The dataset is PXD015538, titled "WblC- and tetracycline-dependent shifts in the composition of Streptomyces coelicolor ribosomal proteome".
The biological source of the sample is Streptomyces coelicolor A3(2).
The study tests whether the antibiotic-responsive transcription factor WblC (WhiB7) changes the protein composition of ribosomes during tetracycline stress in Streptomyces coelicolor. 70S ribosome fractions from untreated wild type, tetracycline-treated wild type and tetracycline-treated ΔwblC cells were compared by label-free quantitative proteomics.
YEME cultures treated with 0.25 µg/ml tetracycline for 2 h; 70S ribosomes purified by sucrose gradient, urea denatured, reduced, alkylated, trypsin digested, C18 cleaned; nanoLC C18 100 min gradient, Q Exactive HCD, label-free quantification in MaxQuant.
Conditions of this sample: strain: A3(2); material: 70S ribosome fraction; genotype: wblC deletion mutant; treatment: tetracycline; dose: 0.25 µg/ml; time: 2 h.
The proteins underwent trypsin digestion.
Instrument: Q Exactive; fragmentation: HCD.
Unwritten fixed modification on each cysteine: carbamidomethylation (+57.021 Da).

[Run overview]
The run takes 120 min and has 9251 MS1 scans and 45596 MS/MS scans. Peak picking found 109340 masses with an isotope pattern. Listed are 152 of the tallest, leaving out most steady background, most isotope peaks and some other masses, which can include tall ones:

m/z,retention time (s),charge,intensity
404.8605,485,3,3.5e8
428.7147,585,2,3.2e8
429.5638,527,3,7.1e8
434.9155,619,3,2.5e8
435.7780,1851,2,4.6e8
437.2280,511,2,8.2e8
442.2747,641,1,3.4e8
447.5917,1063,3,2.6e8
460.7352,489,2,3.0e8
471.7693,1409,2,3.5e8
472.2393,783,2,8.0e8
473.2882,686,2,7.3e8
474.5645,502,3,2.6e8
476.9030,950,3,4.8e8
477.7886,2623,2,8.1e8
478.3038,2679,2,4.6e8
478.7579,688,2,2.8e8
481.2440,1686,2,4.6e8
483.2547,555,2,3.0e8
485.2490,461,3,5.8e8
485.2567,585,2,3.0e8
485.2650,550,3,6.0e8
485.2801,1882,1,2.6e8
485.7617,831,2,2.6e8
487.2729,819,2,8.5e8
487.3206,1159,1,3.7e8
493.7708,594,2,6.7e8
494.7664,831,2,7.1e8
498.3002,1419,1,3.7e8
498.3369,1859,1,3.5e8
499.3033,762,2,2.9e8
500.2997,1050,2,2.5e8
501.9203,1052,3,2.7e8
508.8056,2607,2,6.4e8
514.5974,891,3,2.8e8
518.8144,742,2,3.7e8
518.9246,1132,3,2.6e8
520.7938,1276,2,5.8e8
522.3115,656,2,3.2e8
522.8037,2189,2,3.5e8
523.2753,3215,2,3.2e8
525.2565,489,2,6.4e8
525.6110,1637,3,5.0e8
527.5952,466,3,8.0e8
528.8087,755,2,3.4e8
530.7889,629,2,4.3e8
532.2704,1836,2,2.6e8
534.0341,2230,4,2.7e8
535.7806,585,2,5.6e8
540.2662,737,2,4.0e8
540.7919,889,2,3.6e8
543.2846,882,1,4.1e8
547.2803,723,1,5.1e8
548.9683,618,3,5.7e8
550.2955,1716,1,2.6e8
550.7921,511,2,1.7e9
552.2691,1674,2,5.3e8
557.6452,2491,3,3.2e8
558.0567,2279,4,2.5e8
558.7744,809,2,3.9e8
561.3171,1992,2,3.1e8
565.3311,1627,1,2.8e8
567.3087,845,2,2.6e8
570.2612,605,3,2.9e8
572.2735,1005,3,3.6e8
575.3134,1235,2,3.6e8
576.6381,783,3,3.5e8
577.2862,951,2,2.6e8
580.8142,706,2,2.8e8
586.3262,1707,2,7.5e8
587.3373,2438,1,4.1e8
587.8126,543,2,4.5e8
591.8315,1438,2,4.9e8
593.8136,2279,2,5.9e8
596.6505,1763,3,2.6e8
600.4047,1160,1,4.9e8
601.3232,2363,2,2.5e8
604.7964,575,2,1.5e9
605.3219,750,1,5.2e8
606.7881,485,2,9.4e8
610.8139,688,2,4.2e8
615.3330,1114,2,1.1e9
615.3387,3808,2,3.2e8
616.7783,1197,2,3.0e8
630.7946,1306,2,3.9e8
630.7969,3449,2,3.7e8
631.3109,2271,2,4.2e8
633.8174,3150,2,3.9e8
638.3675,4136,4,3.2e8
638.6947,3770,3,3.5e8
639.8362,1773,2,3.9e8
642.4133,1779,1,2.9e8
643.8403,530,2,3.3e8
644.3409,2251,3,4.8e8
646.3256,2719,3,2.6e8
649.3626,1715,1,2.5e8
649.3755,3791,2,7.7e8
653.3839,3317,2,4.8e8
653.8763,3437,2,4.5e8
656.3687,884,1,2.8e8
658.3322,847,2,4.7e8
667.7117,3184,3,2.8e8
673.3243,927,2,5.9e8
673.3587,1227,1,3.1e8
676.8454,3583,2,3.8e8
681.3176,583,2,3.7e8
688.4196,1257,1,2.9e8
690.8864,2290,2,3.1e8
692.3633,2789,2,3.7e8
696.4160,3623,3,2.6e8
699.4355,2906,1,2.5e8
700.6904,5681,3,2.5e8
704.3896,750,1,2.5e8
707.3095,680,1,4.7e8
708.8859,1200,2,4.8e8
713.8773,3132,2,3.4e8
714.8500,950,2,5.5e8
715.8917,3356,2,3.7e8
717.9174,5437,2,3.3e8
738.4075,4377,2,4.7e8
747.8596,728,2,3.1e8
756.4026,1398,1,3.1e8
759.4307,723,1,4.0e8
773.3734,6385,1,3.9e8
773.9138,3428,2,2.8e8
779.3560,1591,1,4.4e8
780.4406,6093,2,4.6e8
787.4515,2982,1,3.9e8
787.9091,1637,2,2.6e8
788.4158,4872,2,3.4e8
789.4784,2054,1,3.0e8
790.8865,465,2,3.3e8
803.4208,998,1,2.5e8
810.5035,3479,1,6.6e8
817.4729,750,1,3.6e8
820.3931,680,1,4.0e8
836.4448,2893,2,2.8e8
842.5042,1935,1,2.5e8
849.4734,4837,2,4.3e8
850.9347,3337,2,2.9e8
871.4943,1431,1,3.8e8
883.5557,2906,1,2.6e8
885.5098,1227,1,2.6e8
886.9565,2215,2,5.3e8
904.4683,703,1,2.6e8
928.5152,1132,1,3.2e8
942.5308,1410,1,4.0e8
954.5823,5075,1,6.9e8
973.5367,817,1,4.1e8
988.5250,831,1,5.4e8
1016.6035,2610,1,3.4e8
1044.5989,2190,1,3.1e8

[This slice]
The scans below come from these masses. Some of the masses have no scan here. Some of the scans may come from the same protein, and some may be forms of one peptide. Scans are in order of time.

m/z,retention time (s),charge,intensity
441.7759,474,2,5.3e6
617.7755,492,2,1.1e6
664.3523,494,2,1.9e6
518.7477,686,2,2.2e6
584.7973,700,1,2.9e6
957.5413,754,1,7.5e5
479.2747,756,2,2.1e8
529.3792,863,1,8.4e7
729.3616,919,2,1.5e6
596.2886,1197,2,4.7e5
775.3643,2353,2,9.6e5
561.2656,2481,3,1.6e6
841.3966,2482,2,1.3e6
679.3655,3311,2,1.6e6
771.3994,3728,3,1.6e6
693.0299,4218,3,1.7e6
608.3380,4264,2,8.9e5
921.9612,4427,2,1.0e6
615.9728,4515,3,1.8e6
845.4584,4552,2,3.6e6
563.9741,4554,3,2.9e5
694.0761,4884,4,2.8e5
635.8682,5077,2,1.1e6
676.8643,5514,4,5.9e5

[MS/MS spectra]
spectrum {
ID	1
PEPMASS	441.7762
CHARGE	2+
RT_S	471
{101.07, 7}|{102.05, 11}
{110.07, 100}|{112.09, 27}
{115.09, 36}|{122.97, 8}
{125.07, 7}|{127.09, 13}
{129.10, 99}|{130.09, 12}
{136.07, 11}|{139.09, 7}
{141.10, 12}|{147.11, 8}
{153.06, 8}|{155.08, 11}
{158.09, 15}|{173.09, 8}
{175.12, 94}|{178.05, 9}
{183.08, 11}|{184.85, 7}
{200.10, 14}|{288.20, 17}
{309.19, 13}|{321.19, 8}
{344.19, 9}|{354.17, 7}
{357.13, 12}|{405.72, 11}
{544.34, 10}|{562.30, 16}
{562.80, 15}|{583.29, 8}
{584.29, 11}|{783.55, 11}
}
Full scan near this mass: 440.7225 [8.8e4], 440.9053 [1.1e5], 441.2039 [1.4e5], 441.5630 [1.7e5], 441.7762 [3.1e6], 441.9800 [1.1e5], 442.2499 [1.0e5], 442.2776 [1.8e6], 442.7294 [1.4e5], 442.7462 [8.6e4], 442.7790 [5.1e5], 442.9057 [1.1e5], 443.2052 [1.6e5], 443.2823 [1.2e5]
Labelled peaks: no ion series assigned
First choice: none found

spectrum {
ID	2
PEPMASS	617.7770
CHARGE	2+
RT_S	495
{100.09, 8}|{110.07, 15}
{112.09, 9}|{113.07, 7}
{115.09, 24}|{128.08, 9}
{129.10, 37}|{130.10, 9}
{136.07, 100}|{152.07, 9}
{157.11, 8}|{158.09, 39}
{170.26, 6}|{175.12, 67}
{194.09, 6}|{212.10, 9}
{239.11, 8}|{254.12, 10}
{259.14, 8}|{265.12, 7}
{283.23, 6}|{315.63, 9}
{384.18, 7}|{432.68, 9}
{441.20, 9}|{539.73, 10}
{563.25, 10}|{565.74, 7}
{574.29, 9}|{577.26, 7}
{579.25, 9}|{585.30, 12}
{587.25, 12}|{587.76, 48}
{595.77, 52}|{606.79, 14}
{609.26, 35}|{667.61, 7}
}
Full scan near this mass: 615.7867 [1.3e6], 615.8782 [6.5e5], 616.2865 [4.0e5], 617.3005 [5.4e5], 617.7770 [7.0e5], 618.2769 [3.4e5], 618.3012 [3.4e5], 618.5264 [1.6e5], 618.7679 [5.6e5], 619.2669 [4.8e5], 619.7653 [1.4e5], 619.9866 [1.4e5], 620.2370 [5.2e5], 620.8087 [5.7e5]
Labelled peaks: no ion series assigned
First choice: unknown

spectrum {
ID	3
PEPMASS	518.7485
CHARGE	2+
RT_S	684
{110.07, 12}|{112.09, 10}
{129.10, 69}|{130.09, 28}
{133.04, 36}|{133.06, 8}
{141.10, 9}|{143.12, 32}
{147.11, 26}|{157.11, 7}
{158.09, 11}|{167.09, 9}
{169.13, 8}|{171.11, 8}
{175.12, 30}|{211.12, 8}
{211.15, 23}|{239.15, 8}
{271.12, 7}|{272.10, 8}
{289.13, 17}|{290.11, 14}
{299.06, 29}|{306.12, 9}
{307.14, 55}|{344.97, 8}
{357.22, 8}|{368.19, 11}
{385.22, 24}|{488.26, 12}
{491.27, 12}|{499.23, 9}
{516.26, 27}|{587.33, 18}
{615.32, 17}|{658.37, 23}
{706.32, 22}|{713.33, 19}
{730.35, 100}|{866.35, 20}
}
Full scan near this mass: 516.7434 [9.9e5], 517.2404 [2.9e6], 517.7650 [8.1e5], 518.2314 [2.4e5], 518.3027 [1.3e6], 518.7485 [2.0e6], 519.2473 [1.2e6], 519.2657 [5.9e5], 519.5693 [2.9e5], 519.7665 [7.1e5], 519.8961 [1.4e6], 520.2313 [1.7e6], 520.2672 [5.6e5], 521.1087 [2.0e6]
Labelled peaks: 112.09 = imm. R-NH3 | 129.10 = y1-H2O | 130.09 = y1-NH3 | 133.04 = imm. C(cam) | 147.11 = y1 | 239.15 = b2-NH3 | 289.13 = y2-H2O | 290.11 = y2-NH3 | 307.14 = y2 | 357.22 = a3 | 368.19 = b3-NH3 | 385.22 = b3 | 488.26 = a4 | 499.23 = b4-NH3 | 516.26 = b4 | 587.33 = a5 | 615.32 = b5 | 713.33 = b6-NH3 | 730.35 = b6
First choice: RVEMVDCK
Match probability: 99%

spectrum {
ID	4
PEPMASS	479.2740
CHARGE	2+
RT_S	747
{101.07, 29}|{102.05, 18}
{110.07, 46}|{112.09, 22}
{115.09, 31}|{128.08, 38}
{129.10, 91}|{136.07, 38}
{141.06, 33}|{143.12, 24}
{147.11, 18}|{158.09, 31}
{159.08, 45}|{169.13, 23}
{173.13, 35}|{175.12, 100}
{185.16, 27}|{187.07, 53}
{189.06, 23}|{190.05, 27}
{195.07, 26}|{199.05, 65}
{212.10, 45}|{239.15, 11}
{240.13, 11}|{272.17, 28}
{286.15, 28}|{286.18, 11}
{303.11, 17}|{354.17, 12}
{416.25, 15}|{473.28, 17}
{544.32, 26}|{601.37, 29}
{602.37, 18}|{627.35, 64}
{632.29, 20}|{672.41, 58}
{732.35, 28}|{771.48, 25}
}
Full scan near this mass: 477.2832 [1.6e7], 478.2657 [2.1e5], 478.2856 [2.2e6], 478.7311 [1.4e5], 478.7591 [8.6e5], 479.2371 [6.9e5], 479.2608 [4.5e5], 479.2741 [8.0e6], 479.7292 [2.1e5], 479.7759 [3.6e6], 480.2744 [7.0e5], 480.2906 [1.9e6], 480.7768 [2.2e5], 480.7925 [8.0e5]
Labelled peaks: 112.09 = imm. R-NH3 | 158.09 = y1-NH3 | 159.08 = a2 | 175.12 = y1 | 187.07 = b2 | 416.25 = y4 | 473.28 = y5 | 544.32 = y6 | 672.41 = y7 | 771.48 = y8
First choice: ADVKAGAVAR
Match probability: 95%

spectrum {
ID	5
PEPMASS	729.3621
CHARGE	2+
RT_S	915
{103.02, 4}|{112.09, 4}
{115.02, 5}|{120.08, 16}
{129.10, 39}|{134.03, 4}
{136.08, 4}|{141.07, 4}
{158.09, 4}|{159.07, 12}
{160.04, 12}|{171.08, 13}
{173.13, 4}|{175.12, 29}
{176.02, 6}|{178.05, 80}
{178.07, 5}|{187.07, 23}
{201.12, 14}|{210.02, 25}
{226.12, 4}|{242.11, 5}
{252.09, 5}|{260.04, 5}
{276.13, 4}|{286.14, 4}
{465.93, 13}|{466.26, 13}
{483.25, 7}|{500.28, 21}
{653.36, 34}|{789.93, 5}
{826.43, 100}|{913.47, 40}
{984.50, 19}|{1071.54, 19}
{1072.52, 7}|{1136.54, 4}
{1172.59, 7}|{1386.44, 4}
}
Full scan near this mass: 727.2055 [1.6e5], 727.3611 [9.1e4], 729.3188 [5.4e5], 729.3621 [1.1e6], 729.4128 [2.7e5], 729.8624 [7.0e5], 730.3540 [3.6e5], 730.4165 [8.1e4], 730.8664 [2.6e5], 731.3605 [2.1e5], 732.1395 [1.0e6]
Labelled peaks: 112.09 = imm. R-NH3 | 158.09 = y1-NH3 | 159.07 = a2 | 173.13 = int VT-CO | 175.12 = y1 | 187.07 = b2 | 201.12 = int VT | 226.12 = int PGA | 242.11 = int SPG | 286.14 = b3 | 483.25 = y4-NH3 | 500.28 = y4 | 826.43 = y8 | 913.47 = y9 | 984.50 = y10 | 1071.54 = y11 | 1136.54 = b13-H2O | 1172.59 = y12
First choice: GEVTSASPGATPVER
Match probability: 99%

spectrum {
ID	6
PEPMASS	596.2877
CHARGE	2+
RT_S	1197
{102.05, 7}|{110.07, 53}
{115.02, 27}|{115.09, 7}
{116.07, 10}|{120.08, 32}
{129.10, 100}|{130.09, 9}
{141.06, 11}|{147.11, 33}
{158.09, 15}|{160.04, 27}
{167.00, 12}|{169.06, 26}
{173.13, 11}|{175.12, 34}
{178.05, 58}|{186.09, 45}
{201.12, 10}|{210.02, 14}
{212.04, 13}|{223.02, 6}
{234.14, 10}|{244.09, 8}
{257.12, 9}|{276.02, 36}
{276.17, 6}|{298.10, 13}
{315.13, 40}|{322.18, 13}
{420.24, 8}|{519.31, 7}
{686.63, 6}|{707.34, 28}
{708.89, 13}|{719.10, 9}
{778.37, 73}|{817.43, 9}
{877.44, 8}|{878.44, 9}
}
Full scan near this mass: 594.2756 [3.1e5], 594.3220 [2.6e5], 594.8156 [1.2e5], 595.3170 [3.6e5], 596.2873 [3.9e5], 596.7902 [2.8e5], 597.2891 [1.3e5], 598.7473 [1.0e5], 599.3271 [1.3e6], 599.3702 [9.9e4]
Labelled peaks: 102.05 = imm. E | 120.08 = imm. F | 158.09 = a2 | 169.06 = b2-NH3 | 175.12 = y1 | 186.09 = b2 | 257.12 = int AGQ | 298.10 = b3-NH3 | 315.13 = b3 | 322.18 = y2 | 707.34 = y6 | 778.37 = y7 | 877.44 = y8 | 878.44 = y8 iso1
First choice: ANEVAGQAEFR
Match probability: 99%

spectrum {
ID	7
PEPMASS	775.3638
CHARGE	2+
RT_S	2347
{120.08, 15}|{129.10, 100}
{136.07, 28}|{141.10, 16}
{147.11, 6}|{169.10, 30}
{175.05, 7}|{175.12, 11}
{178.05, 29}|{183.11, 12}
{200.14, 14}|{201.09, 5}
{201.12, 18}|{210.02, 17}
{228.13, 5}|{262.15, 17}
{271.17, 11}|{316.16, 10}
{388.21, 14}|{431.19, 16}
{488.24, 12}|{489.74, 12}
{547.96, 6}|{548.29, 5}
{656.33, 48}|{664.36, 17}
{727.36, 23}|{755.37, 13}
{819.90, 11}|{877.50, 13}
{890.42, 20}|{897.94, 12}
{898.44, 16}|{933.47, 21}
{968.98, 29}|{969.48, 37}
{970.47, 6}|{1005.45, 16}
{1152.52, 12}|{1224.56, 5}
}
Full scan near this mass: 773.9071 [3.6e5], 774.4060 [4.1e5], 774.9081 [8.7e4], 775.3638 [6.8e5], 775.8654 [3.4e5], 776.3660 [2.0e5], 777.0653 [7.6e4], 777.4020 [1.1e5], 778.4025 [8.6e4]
Labelled peaks: 120.08 = imm. F | 136.07 = imm. Y | 175.12 = y1 | 262.15 = y2 | 316.16 = int PAF | 431.19 = int PAFD | 488.24 = y4 | 656.33 = y6 | 727.36 = y7 | 890.42 = y8 | 1005.45 = y9 | 1152.52 = y10
First choice: ASAPAFDYAPAPESR
Match probability: 99%

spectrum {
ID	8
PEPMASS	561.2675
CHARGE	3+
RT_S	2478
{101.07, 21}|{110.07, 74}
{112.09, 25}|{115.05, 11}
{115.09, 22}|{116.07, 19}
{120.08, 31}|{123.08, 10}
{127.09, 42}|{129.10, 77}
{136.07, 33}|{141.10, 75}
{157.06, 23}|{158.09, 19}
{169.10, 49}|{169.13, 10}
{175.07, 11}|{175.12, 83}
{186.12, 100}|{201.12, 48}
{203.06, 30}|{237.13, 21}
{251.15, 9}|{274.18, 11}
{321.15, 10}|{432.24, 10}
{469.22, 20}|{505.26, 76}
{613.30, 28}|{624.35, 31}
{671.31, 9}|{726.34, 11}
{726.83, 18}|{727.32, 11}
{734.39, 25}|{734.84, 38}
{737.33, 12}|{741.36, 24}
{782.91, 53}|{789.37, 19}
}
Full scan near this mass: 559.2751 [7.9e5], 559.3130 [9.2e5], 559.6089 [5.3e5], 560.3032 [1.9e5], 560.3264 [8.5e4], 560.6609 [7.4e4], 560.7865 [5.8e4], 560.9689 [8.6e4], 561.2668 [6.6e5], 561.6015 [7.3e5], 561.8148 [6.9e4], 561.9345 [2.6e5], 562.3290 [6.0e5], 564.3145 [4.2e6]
Labelled peaks: 101.07 = imm. Q | 112.09 = imm. R-NH3 | 136.07 = imm. Y | 158.09 = y1-NH3 | 175.12 = y1 | 186.12 = a2 | 321.15 = y2-NH3 | 469.22 = y3 | 505.26 = y8^2+ | 613.30 = y10^2+ | 726.34 = y12-NH3^2+ | 726.83 = y12-NH3^2+ iso1 | 734.84 = y12^2+ | 737.33 = y5-NH3
First choice: NVQDTDAALREMYR
Match probability: 90%

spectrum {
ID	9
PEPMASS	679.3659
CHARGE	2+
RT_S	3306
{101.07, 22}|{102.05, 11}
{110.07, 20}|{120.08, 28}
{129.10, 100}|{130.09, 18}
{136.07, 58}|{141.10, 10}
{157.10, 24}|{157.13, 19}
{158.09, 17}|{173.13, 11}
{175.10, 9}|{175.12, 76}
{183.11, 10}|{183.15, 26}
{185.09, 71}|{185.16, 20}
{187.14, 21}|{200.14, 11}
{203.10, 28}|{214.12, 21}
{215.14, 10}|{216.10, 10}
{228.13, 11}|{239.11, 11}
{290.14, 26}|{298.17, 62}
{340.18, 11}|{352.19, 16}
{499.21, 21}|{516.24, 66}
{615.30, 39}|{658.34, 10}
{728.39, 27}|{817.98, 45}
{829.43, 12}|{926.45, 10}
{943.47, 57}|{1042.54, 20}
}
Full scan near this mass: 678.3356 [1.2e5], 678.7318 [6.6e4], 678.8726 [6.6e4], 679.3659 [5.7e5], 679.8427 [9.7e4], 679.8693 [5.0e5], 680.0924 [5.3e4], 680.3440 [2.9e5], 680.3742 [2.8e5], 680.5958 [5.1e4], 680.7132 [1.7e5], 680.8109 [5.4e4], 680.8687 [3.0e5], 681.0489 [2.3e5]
Labelled peaks: 102.05 = imm. E | 158.09 = y1-NH3 | 175.10 = a2 | 175.12 = y1 | 185.09 = b2-H2O | 187.14 = int TL-CO | 203.10 = b2 | 214.12 = int VN | 215.14 = int TL | 216.10 = int NT | 290.14 = y2 | 298.17 = b3-H2O | 499.21 = y4-NH3 | 516.24 = y4 | 615.30 = y5 | 728.39 = y6 | 829.43 = y7 | 926.45 = y8-NH3 | 943.47 = y8 | 1042.54 = y9
First choice: TTLVNTLVPEDR
Match probability: 99%

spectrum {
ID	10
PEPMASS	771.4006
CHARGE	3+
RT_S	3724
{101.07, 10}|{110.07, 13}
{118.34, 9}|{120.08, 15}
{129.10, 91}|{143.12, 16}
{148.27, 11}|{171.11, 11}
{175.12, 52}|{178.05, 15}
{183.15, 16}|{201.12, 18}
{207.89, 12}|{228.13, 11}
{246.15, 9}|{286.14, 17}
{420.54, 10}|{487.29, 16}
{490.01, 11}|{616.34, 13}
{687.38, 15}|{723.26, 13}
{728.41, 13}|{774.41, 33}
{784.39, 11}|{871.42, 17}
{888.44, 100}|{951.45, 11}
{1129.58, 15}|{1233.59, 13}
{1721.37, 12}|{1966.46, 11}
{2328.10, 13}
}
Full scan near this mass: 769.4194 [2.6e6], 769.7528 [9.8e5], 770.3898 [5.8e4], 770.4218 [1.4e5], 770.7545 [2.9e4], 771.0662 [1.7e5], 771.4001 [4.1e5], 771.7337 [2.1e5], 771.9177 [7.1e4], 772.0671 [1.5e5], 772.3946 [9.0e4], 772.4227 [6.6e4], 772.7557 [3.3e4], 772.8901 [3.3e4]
Labelled peaks: 101.07 = imm. Q | 143.12 = a2 | 171.11 = b2 | 175.12 = y1 | 228.13 = int IN | 246.15 = y2 | 286.14 = b3 | 487.29 = y4 | 616.34 = y5 | 687.38 = y6 | 774.41 = y7 | 871.42 = y8-NH3 | 888.44 = y8 | 1129.58 = y11
First choice: LGDPLDKNTDIGAINSAEQLAR as its M+1 isotope
Match probability: 90%

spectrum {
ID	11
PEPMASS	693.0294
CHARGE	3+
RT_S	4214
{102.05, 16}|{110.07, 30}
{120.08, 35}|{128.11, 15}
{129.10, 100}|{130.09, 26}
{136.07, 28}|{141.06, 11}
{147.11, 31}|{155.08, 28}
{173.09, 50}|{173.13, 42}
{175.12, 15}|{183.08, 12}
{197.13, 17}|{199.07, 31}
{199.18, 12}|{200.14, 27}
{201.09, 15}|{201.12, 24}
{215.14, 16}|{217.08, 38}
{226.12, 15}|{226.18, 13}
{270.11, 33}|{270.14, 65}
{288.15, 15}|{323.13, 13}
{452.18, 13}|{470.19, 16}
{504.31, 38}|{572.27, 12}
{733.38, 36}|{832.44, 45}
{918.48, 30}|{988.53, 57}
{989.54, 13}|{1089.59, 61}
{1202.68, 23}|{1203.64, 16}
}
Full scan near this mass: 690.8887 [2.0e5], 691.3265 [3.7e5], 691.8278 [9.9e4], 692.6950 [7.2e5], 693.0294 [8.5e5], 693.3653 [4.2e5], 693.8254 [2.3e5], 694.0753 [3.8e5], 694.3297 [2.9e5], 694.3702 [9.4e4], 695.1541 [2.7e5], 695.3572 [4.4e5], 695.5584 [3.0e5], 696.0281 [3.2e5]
Labelled peaks: 102.05 = a1 | 129.10 = y1-H2O | 130.09 = y1-NH3 | 147.11 = y1 | 173.09 = a2 | 183.08 = b2-H2O | 201.09 = b2 | 270.14 = int VTS-H2O | 288.15 = int VTS | 470.19 = b5-H2O | 504.31 = y5 | 733.38 = y7 | 832.44 = y8 | 988.53 = y10 | 1089.59 = y11 | 1202.68 = y12
First choice: EAADTVTSVLTGVVNDGTAKK as its M+1 isotope
Match probability: 90%

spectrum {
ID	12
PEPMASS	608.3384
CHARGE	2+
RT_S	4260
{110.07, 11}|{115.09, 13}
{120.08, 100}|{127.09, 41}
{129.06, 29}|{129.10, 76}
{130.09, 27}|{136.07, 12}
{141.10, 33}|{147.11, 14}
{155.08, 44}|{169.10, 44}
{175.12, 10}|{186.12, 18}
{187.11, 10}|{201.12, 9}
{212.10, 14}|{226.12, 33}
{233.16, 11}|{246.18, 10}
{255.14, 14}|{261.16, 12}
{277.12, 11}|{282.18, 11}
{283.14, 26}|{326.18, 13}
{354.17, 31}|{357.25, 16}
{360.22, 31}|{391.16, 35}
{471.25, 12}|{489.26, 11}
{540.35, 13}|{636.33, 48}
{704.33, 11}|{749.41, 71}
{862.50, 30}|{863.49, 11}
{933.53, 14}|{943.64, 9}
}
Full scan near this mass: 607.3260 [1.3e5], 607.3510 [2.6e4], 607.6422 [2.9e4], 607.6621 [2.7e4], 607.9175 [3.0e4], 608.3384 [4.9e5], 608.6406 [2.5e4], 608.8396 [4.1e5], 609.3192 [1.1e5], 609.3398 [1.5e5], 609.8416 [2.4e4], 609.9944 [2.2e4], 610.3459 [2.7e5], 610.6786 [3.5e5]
Labelled peaks: 120.08 = imm. F | 127.09 = int GP-CO | 129.06 = b2 | 129.10 = y1-H2O | 130.09 = y1-NH3 | 141.10 = int PA-CO | 147.11 = y1 | 155.08 = int GP | 169.10 = int PA | 212.10 = int GGP | 226.12 = int GPA | 233.16 = int LF-CO | 246.18 = y2 | 255.14 = a4 | 261.16 = int LF | 277.12 = int FE | 282.18 = int PAL | 283.14 = b4 | 326.18 = a5 | 354.17 = b5 | 360.22 = y3 | 391.16 = int FEN | 471.25 = y4-H2O | 489.26 = y4 | 636.33 = y5 | 749.41 = y6 | 862.50 = y7 | 933.53 = y8
First choice: AGGPALLFENVK
Match probability: 99%

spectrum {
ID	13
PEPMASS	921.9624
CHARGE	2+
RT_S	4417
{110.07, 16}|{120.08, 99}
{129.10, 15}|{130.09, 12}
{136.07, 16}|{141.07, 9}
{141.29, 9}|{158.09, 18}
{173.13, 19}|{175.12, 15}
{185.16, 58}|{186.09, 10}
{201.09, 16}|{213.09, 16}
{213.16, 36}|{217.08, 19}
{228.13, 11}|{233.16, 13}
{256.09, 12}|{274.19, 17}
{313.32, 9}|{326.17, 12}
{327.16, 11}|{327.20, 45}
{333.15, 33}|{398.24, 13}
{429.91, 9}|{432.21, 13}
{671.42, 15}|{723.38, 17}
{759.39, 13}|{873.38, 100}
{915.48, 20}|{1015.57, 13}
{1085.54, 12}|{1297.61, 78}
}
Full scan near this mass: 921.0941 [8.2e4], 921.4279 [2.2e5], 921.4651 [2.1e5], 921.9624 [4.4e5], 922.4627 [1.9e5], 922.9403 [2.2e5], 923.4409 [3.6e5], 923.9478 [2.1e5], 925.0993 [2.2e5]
Labelled peaks: 120.08 = imm. F | 158.09 = y1-NH3 | 175.12 = y1 | 185.16 = a2 | 186.09 = int NA | 213.09 = int PD | 213.16 = b2 | 228.13 = int IN | 326.17 = int PDL | 327.20 = b3 | 333.15 = int NAF | 398.24 = b4 | 873.38 = y8 | 1297.61 = y12
First choice: VINAFPDLVPGTEGCPR as its M+1 isotope
Match probability: 90%

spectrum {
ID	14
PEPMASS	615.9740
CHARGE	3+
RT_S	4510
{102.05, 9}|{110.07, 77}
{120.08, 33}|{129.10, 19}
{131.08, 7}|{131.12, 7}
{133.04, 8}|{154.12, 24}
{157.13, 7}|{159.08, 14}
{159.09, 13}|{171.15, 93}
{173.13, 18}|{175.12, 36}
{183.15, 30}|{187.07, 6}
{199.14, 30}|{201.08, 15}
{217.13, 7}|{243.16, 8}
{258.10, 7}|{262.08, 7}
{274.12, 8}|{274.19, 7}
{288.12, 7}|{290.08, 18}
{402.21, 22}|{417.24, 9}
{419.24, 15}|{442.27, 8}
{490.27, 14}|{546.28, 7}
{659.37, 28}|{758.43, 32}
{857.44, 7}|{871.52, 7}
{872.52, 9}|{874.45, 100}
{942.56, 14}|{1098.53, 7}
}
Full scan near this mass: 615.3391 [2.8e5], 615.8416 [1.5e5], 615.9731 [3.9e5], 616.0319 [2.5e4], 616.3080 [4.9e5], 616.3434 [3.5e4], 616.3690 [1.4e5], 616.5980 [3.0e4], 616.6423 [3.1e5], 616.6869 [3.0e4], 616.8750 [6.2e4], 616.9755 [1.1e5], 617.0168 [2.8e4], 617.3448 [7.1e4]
Labelled peaks: 102.05 = imm. E | 110.07 = imm. H | 120.08 = imm. F | 133.04 = imm. C(cam) | 159.09 = imm. W | 171.15 = a2 | 175.12 = y1 | 199.14 = b2 | 262.08 = int CE-CO | 274.12 = int IC | 290.08 = int CE | 402.21 = y3-NH3 | 419.24 = y3 | 490.27 = y4 | 874.45 = y7 | 1098.53 = y9
First choice: VVICEFSHPTWAPFR
Match probability: 90%
Likely also present: TGEALVIELER [z=2] - 159.08 = b2 | 288.12 = b3 | 417.24 = y3 | 546.28 = y4 | 659.37 = y5 | 758.43 = y6 | 871.52 = y7

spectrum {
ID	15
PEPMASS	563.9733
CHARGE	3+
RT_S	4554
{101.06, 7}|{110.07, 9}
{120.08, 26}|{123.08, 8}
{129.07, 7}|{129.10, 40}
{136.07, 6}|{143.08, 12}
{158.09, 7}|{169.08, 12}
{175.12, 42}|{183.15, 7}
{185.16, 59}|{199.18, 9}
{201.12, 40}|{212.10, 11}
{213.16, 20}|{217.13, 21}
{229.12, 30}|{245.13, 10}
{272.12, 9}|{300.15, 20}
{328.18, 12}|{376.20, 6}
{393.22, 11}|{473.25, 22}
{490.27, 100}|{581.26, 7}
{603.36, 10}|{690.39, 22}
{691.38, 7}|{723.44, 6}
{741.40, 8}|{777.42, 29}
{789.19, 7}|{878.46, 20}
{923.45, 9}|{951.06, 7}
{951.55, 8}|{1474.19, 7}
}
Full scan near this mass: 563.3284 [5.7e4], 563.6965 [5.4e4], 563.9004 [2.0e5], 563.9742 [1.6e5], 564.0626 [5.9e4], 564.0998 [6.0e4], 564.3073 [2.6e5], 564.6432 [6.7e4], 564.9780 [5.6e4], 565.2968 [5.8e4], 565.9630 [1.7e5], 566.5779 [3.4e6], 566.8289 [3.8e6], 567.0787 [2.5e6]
Labelled peaks: 120.08 = imm. F | 129.07 = int AG | 143.08 = int AA | 158.09 = y1-NH3 | 175.12 = y1 | 185.16 = a2 | 201.12 = int SL | 213.16 = b2 | 217.13 = int PF-CO | 229.12 = int LD | 245.13 = int PF | 300.15 = int DLA | 328.18 = b3 | 376.20 = y3-NH3 | 393.22 = y3 | 473.25 = y4-NH3 | 490.27 = y4 | 603.36 = y5 | 690.39 = y6 | 741.40 = b8 | 777.42 = y7 | 878.46 = y8
First choice: VLDLAAGTATSSLPFAR
Match probability: 99%

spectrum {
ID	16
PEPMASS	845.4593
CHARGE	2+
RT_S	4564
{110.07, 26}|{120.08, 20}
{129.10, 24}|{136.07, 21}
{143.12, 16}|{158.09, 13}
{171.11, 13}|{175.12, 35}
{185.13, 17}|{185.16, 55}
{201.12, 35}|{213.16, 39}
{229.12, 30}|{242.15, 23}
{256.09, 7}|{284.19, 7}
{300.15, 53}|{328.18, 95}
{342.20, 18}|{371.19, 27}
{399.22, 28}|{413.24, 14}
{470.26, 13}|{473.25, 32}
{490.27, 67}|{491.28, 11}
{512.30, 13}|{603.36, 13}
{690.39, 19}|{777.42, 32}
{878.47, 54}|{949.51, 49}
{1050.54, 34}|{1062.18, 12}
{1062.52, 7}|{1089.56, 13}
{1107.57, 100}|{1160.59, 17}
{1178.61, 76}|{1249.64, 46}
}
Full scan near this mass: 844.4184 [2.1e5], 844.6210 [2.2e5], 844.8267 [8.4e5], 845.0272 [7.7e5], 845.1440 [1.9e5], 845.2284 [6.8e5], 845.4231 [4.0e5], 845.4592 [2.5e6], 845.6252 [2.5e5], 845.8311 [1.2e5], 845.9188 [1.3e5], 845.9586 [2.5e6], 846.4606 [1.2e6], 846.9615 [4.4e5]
The same neutral mass as scan 15, in a different charge state and at about the same time. Shared peaks include scan 15's b2, b3, y1, y4, y5, y6, y7 and y8.
Labelled peaks: 120.08 = imm. F | 158.09 = y1-NH3 | 175.12 = y1 | 185.13 = int LA | 185.16 = a2 | 201.12 = int SL | 213.16 = b2 | 229.12 = int LD | 300.15 = int DLA | 328.18 = b3 | 342.20 = int LDL | 371.19 = int DLAA | 413.24 = int LDLA | 473.25 = y4-NH3 | 490.27 = y4 | 512.30 = b5 | 603.36 = y5 | 690.39 = y6 | 777.42 = y7 | 878.47 = y8 | 949.51 = y9 | 1050.54 = y10 | 1089.56 = y11-H2O | 1107.57 = y11 | 1160.59 = y12-H2O | 1178.61 = y12 | 1249.64 = y13
First choice: VLDLAAGTATSSLPFAR
Match probability: 99%

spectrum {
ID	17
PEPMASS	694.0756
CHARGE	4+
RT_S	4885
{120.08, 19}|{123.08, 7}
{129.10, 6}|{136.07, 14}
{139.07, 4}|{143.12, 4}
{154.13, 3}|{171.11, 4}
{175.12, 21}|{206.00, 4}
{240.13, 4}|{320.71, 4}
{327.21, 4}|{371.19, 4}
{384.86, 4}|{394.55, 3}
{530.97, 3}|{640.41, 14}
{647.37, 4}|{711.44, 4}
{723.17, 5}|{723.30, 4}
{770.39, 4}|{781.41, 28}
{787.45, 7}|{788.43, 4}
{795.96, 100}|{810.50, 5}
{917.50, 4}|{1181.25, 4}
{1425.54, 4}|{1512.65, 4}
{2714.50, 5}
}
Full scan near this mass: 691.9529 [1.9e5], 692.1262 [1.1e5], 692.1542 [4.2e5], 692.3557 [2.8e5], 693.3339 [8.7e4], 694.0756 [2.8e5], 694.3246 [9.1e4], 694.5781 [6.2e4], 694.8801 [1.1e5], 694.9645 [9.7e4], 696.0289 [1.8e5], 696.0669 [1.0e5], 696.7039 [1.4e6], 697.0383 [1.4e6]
Labelled peaks: no ion series assigned
First choice: not identified

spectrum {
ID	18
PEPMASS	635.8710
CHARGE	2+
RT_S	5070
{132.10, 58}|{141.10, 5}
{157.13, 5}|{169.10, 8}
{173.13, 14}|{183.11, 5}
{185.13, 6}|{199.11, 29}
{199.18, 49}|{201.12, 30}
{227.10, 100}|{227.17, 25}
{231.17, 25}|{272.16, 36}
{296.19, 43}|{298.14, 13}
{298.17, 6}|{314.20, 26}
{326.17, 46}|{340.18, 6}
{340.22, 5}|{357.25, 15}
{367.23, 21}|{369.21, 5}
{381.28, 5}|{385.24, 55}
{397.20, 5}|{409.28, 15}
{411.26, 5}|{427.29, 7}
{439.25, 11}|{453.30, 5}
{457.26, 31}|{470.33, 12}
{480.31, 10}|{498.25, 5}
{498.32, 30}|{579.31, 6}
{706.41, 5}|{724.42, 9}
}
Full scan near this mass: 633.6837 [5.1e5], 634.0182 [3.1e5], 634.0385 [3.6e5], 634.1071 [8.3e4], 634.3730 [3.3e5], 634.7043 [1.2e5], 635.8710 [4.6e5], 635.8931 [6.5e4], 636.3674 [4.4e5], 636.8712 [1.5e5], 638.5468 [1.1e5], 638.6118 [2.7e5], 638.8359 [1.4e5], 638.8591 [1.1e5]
Labelled peaks: 173.13 = a2 | 183.11 = b2-H2O | 201.12 = b2 | 272.16 = b3 | 357.25 = a4 | 367.23 = b4-H2O | 385.24 = b4 | 470.33 = a5 | 480.31 = b5-H2O | 498.32 = b5
First choice: SLALLEDQLLR
Match probability: 80%

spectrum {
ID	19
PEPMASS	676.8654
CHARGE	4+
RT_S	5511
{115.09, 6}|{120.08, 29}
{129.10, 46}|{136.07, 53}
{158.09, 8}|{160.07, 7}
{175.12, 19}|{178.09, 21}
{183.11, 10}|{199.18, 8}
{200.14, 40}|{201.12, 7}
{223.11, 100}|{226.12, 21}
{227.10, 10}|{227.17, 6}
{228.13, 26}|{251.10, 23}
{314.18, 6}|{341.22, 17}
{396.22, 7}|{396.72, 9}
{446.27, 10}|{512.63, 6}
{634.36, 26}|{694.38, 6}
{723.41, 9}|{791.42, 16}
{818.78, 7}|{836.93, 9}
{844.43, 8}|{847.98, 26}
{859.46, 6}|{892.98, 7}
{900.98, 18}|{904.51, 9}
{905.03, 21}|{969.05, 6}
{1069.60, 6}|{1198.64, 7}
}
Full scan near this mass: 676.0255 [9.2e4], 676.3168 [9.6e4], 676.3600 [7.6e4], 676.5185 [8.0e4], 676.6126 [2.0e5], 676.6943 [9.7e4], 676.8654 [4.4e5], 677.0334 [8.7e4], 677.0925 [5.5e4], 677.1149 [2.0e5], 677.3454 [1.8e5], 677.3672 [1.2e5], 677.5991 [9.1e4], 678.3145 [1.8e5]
Labelled peaks: 120.08 = imm. F | 136.07 = imm. Y | 158.09 = y1-NH3 | 175.12 = y1 | 183.11 = int IS-H2O | 199.18 = int LL-CO | 201.12 = int IS | 223.11 = a2 | 226.12 = int PQ | 227.10 = int PE | 227.17 = int LL | 228.13 = int IGG | 251.10 = b2 | 314.18 = y3-NH3 | 341.22 = int IGGL | 396.22 = int LPQG | 634.36 = y6 | 847.98 = y16^2+ | 859.46 = y8 | 904.51 = y17^2+ | 1069.60 = y20^2+ | 1198.64 = y11
First choice: SYSDISDKIGGLLRPELPQGFVGVR as its M+1 isotope
Match probability: 90%

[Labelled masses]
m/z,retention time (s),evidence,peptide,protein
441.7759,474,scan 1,no label,-
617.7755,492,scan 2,no label,-
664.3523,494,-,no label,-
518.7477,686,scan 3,RVEMVDCK,Decarboxylase SCD69.10 (Q9KYP3)
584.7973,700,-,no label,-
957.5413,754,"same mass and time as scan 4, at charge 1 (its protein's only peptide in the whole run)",ADVKAGAVAR,Lyase (Q9L175) (rests on one peptide)
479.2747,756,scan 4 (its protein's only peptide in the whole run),ADVKAGAVAR,Lyase (Q9L175) (rests on one peptide)
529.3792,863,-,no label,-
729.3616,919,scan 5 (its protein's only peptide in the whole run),GEVTSASPGATPVER,Fructose-specific permease (Q9KYU9) (rests on one peptide)
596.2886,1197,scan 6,ANEVAGQAEFR,rlmG
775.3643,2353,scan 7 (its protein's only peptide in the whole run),ASAPAFDYAPAPESR,Aldehyde dehydrogenase (Q9AD84) (rests on one peptide)
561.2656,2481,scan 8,NVQDTDAALREMYR,menG
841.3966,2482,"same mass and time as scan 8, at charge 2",NVQDTDAALREMYR,menG
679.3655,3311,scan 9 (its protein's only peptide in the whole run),TTLVNTLVPEDR,rsgA (rests on one peptide)
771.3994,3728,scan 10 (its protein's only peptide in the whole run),LGDPLDKNTDIGAINSAEQLAR as its M+1 isotope,Aldehyde dehydrogenase (Q9AD84) (rests on one peptide)
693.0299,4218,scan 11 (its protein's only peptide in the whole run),EAADTVTSVLTGVVNDGTAKK as its M+1 isotope,Penicillin-binding protein (Q9FBN9) (rests on one peptide)
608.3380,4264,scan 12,AGGPALLFENVK,Decarboxylase SCD69.10 (Q9KYP3)
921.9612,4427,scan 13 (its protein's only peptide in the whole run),VINAFPDLVPGTEGCPR as its M+1 isotope,rsgA (rests on one peptide)
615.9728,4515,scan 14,VVICEFSHPTWAPFR,menG
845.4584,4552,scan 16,VLDLAAGTATSSLPFAR,menG
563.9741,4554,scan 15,VLDLAAGTATSSLPFAR,menG
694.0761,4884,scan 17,no label,-
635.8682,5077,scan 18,SLALLEDQLLR (uncertain),"rlmG, if the peptide is right"
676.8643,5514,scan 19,SYSDISDKIGGLLRPELPQGFVGVR as its M+1 isotope,Decarboxylase SCD69.10 (Q9KYP3)

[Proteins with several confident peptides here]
- Scans 3, 12 and 19: 3 peptides of Decarboxylase SCD69.10 (SCO4490, Q9KYP3). These scans cover residues 42-53, 78-102 and 246-253 of its 485 residues.
- Scans 7 and 10: 2 peptides of Aldehyde dehydrogenase (SCO4913, Q9AD84). These scans cover residues 2-16 and 323-344 of its 480 residues.
- Scans 8, 14, 15 and 16: 3 peptides of Demethylmenaquinone methyltransferase (menG, Q9XAP8). These scans cover residues 55-71, 124-137 and 145-159 of its 231 residues.
- Scans 9 and 13: 2 peptides of Small ribosomal subunit biogenesis GTPase RsgA (rsgA, Q9K4A8). These scans cover residues 216-227 and 280-296 of its 337 residues.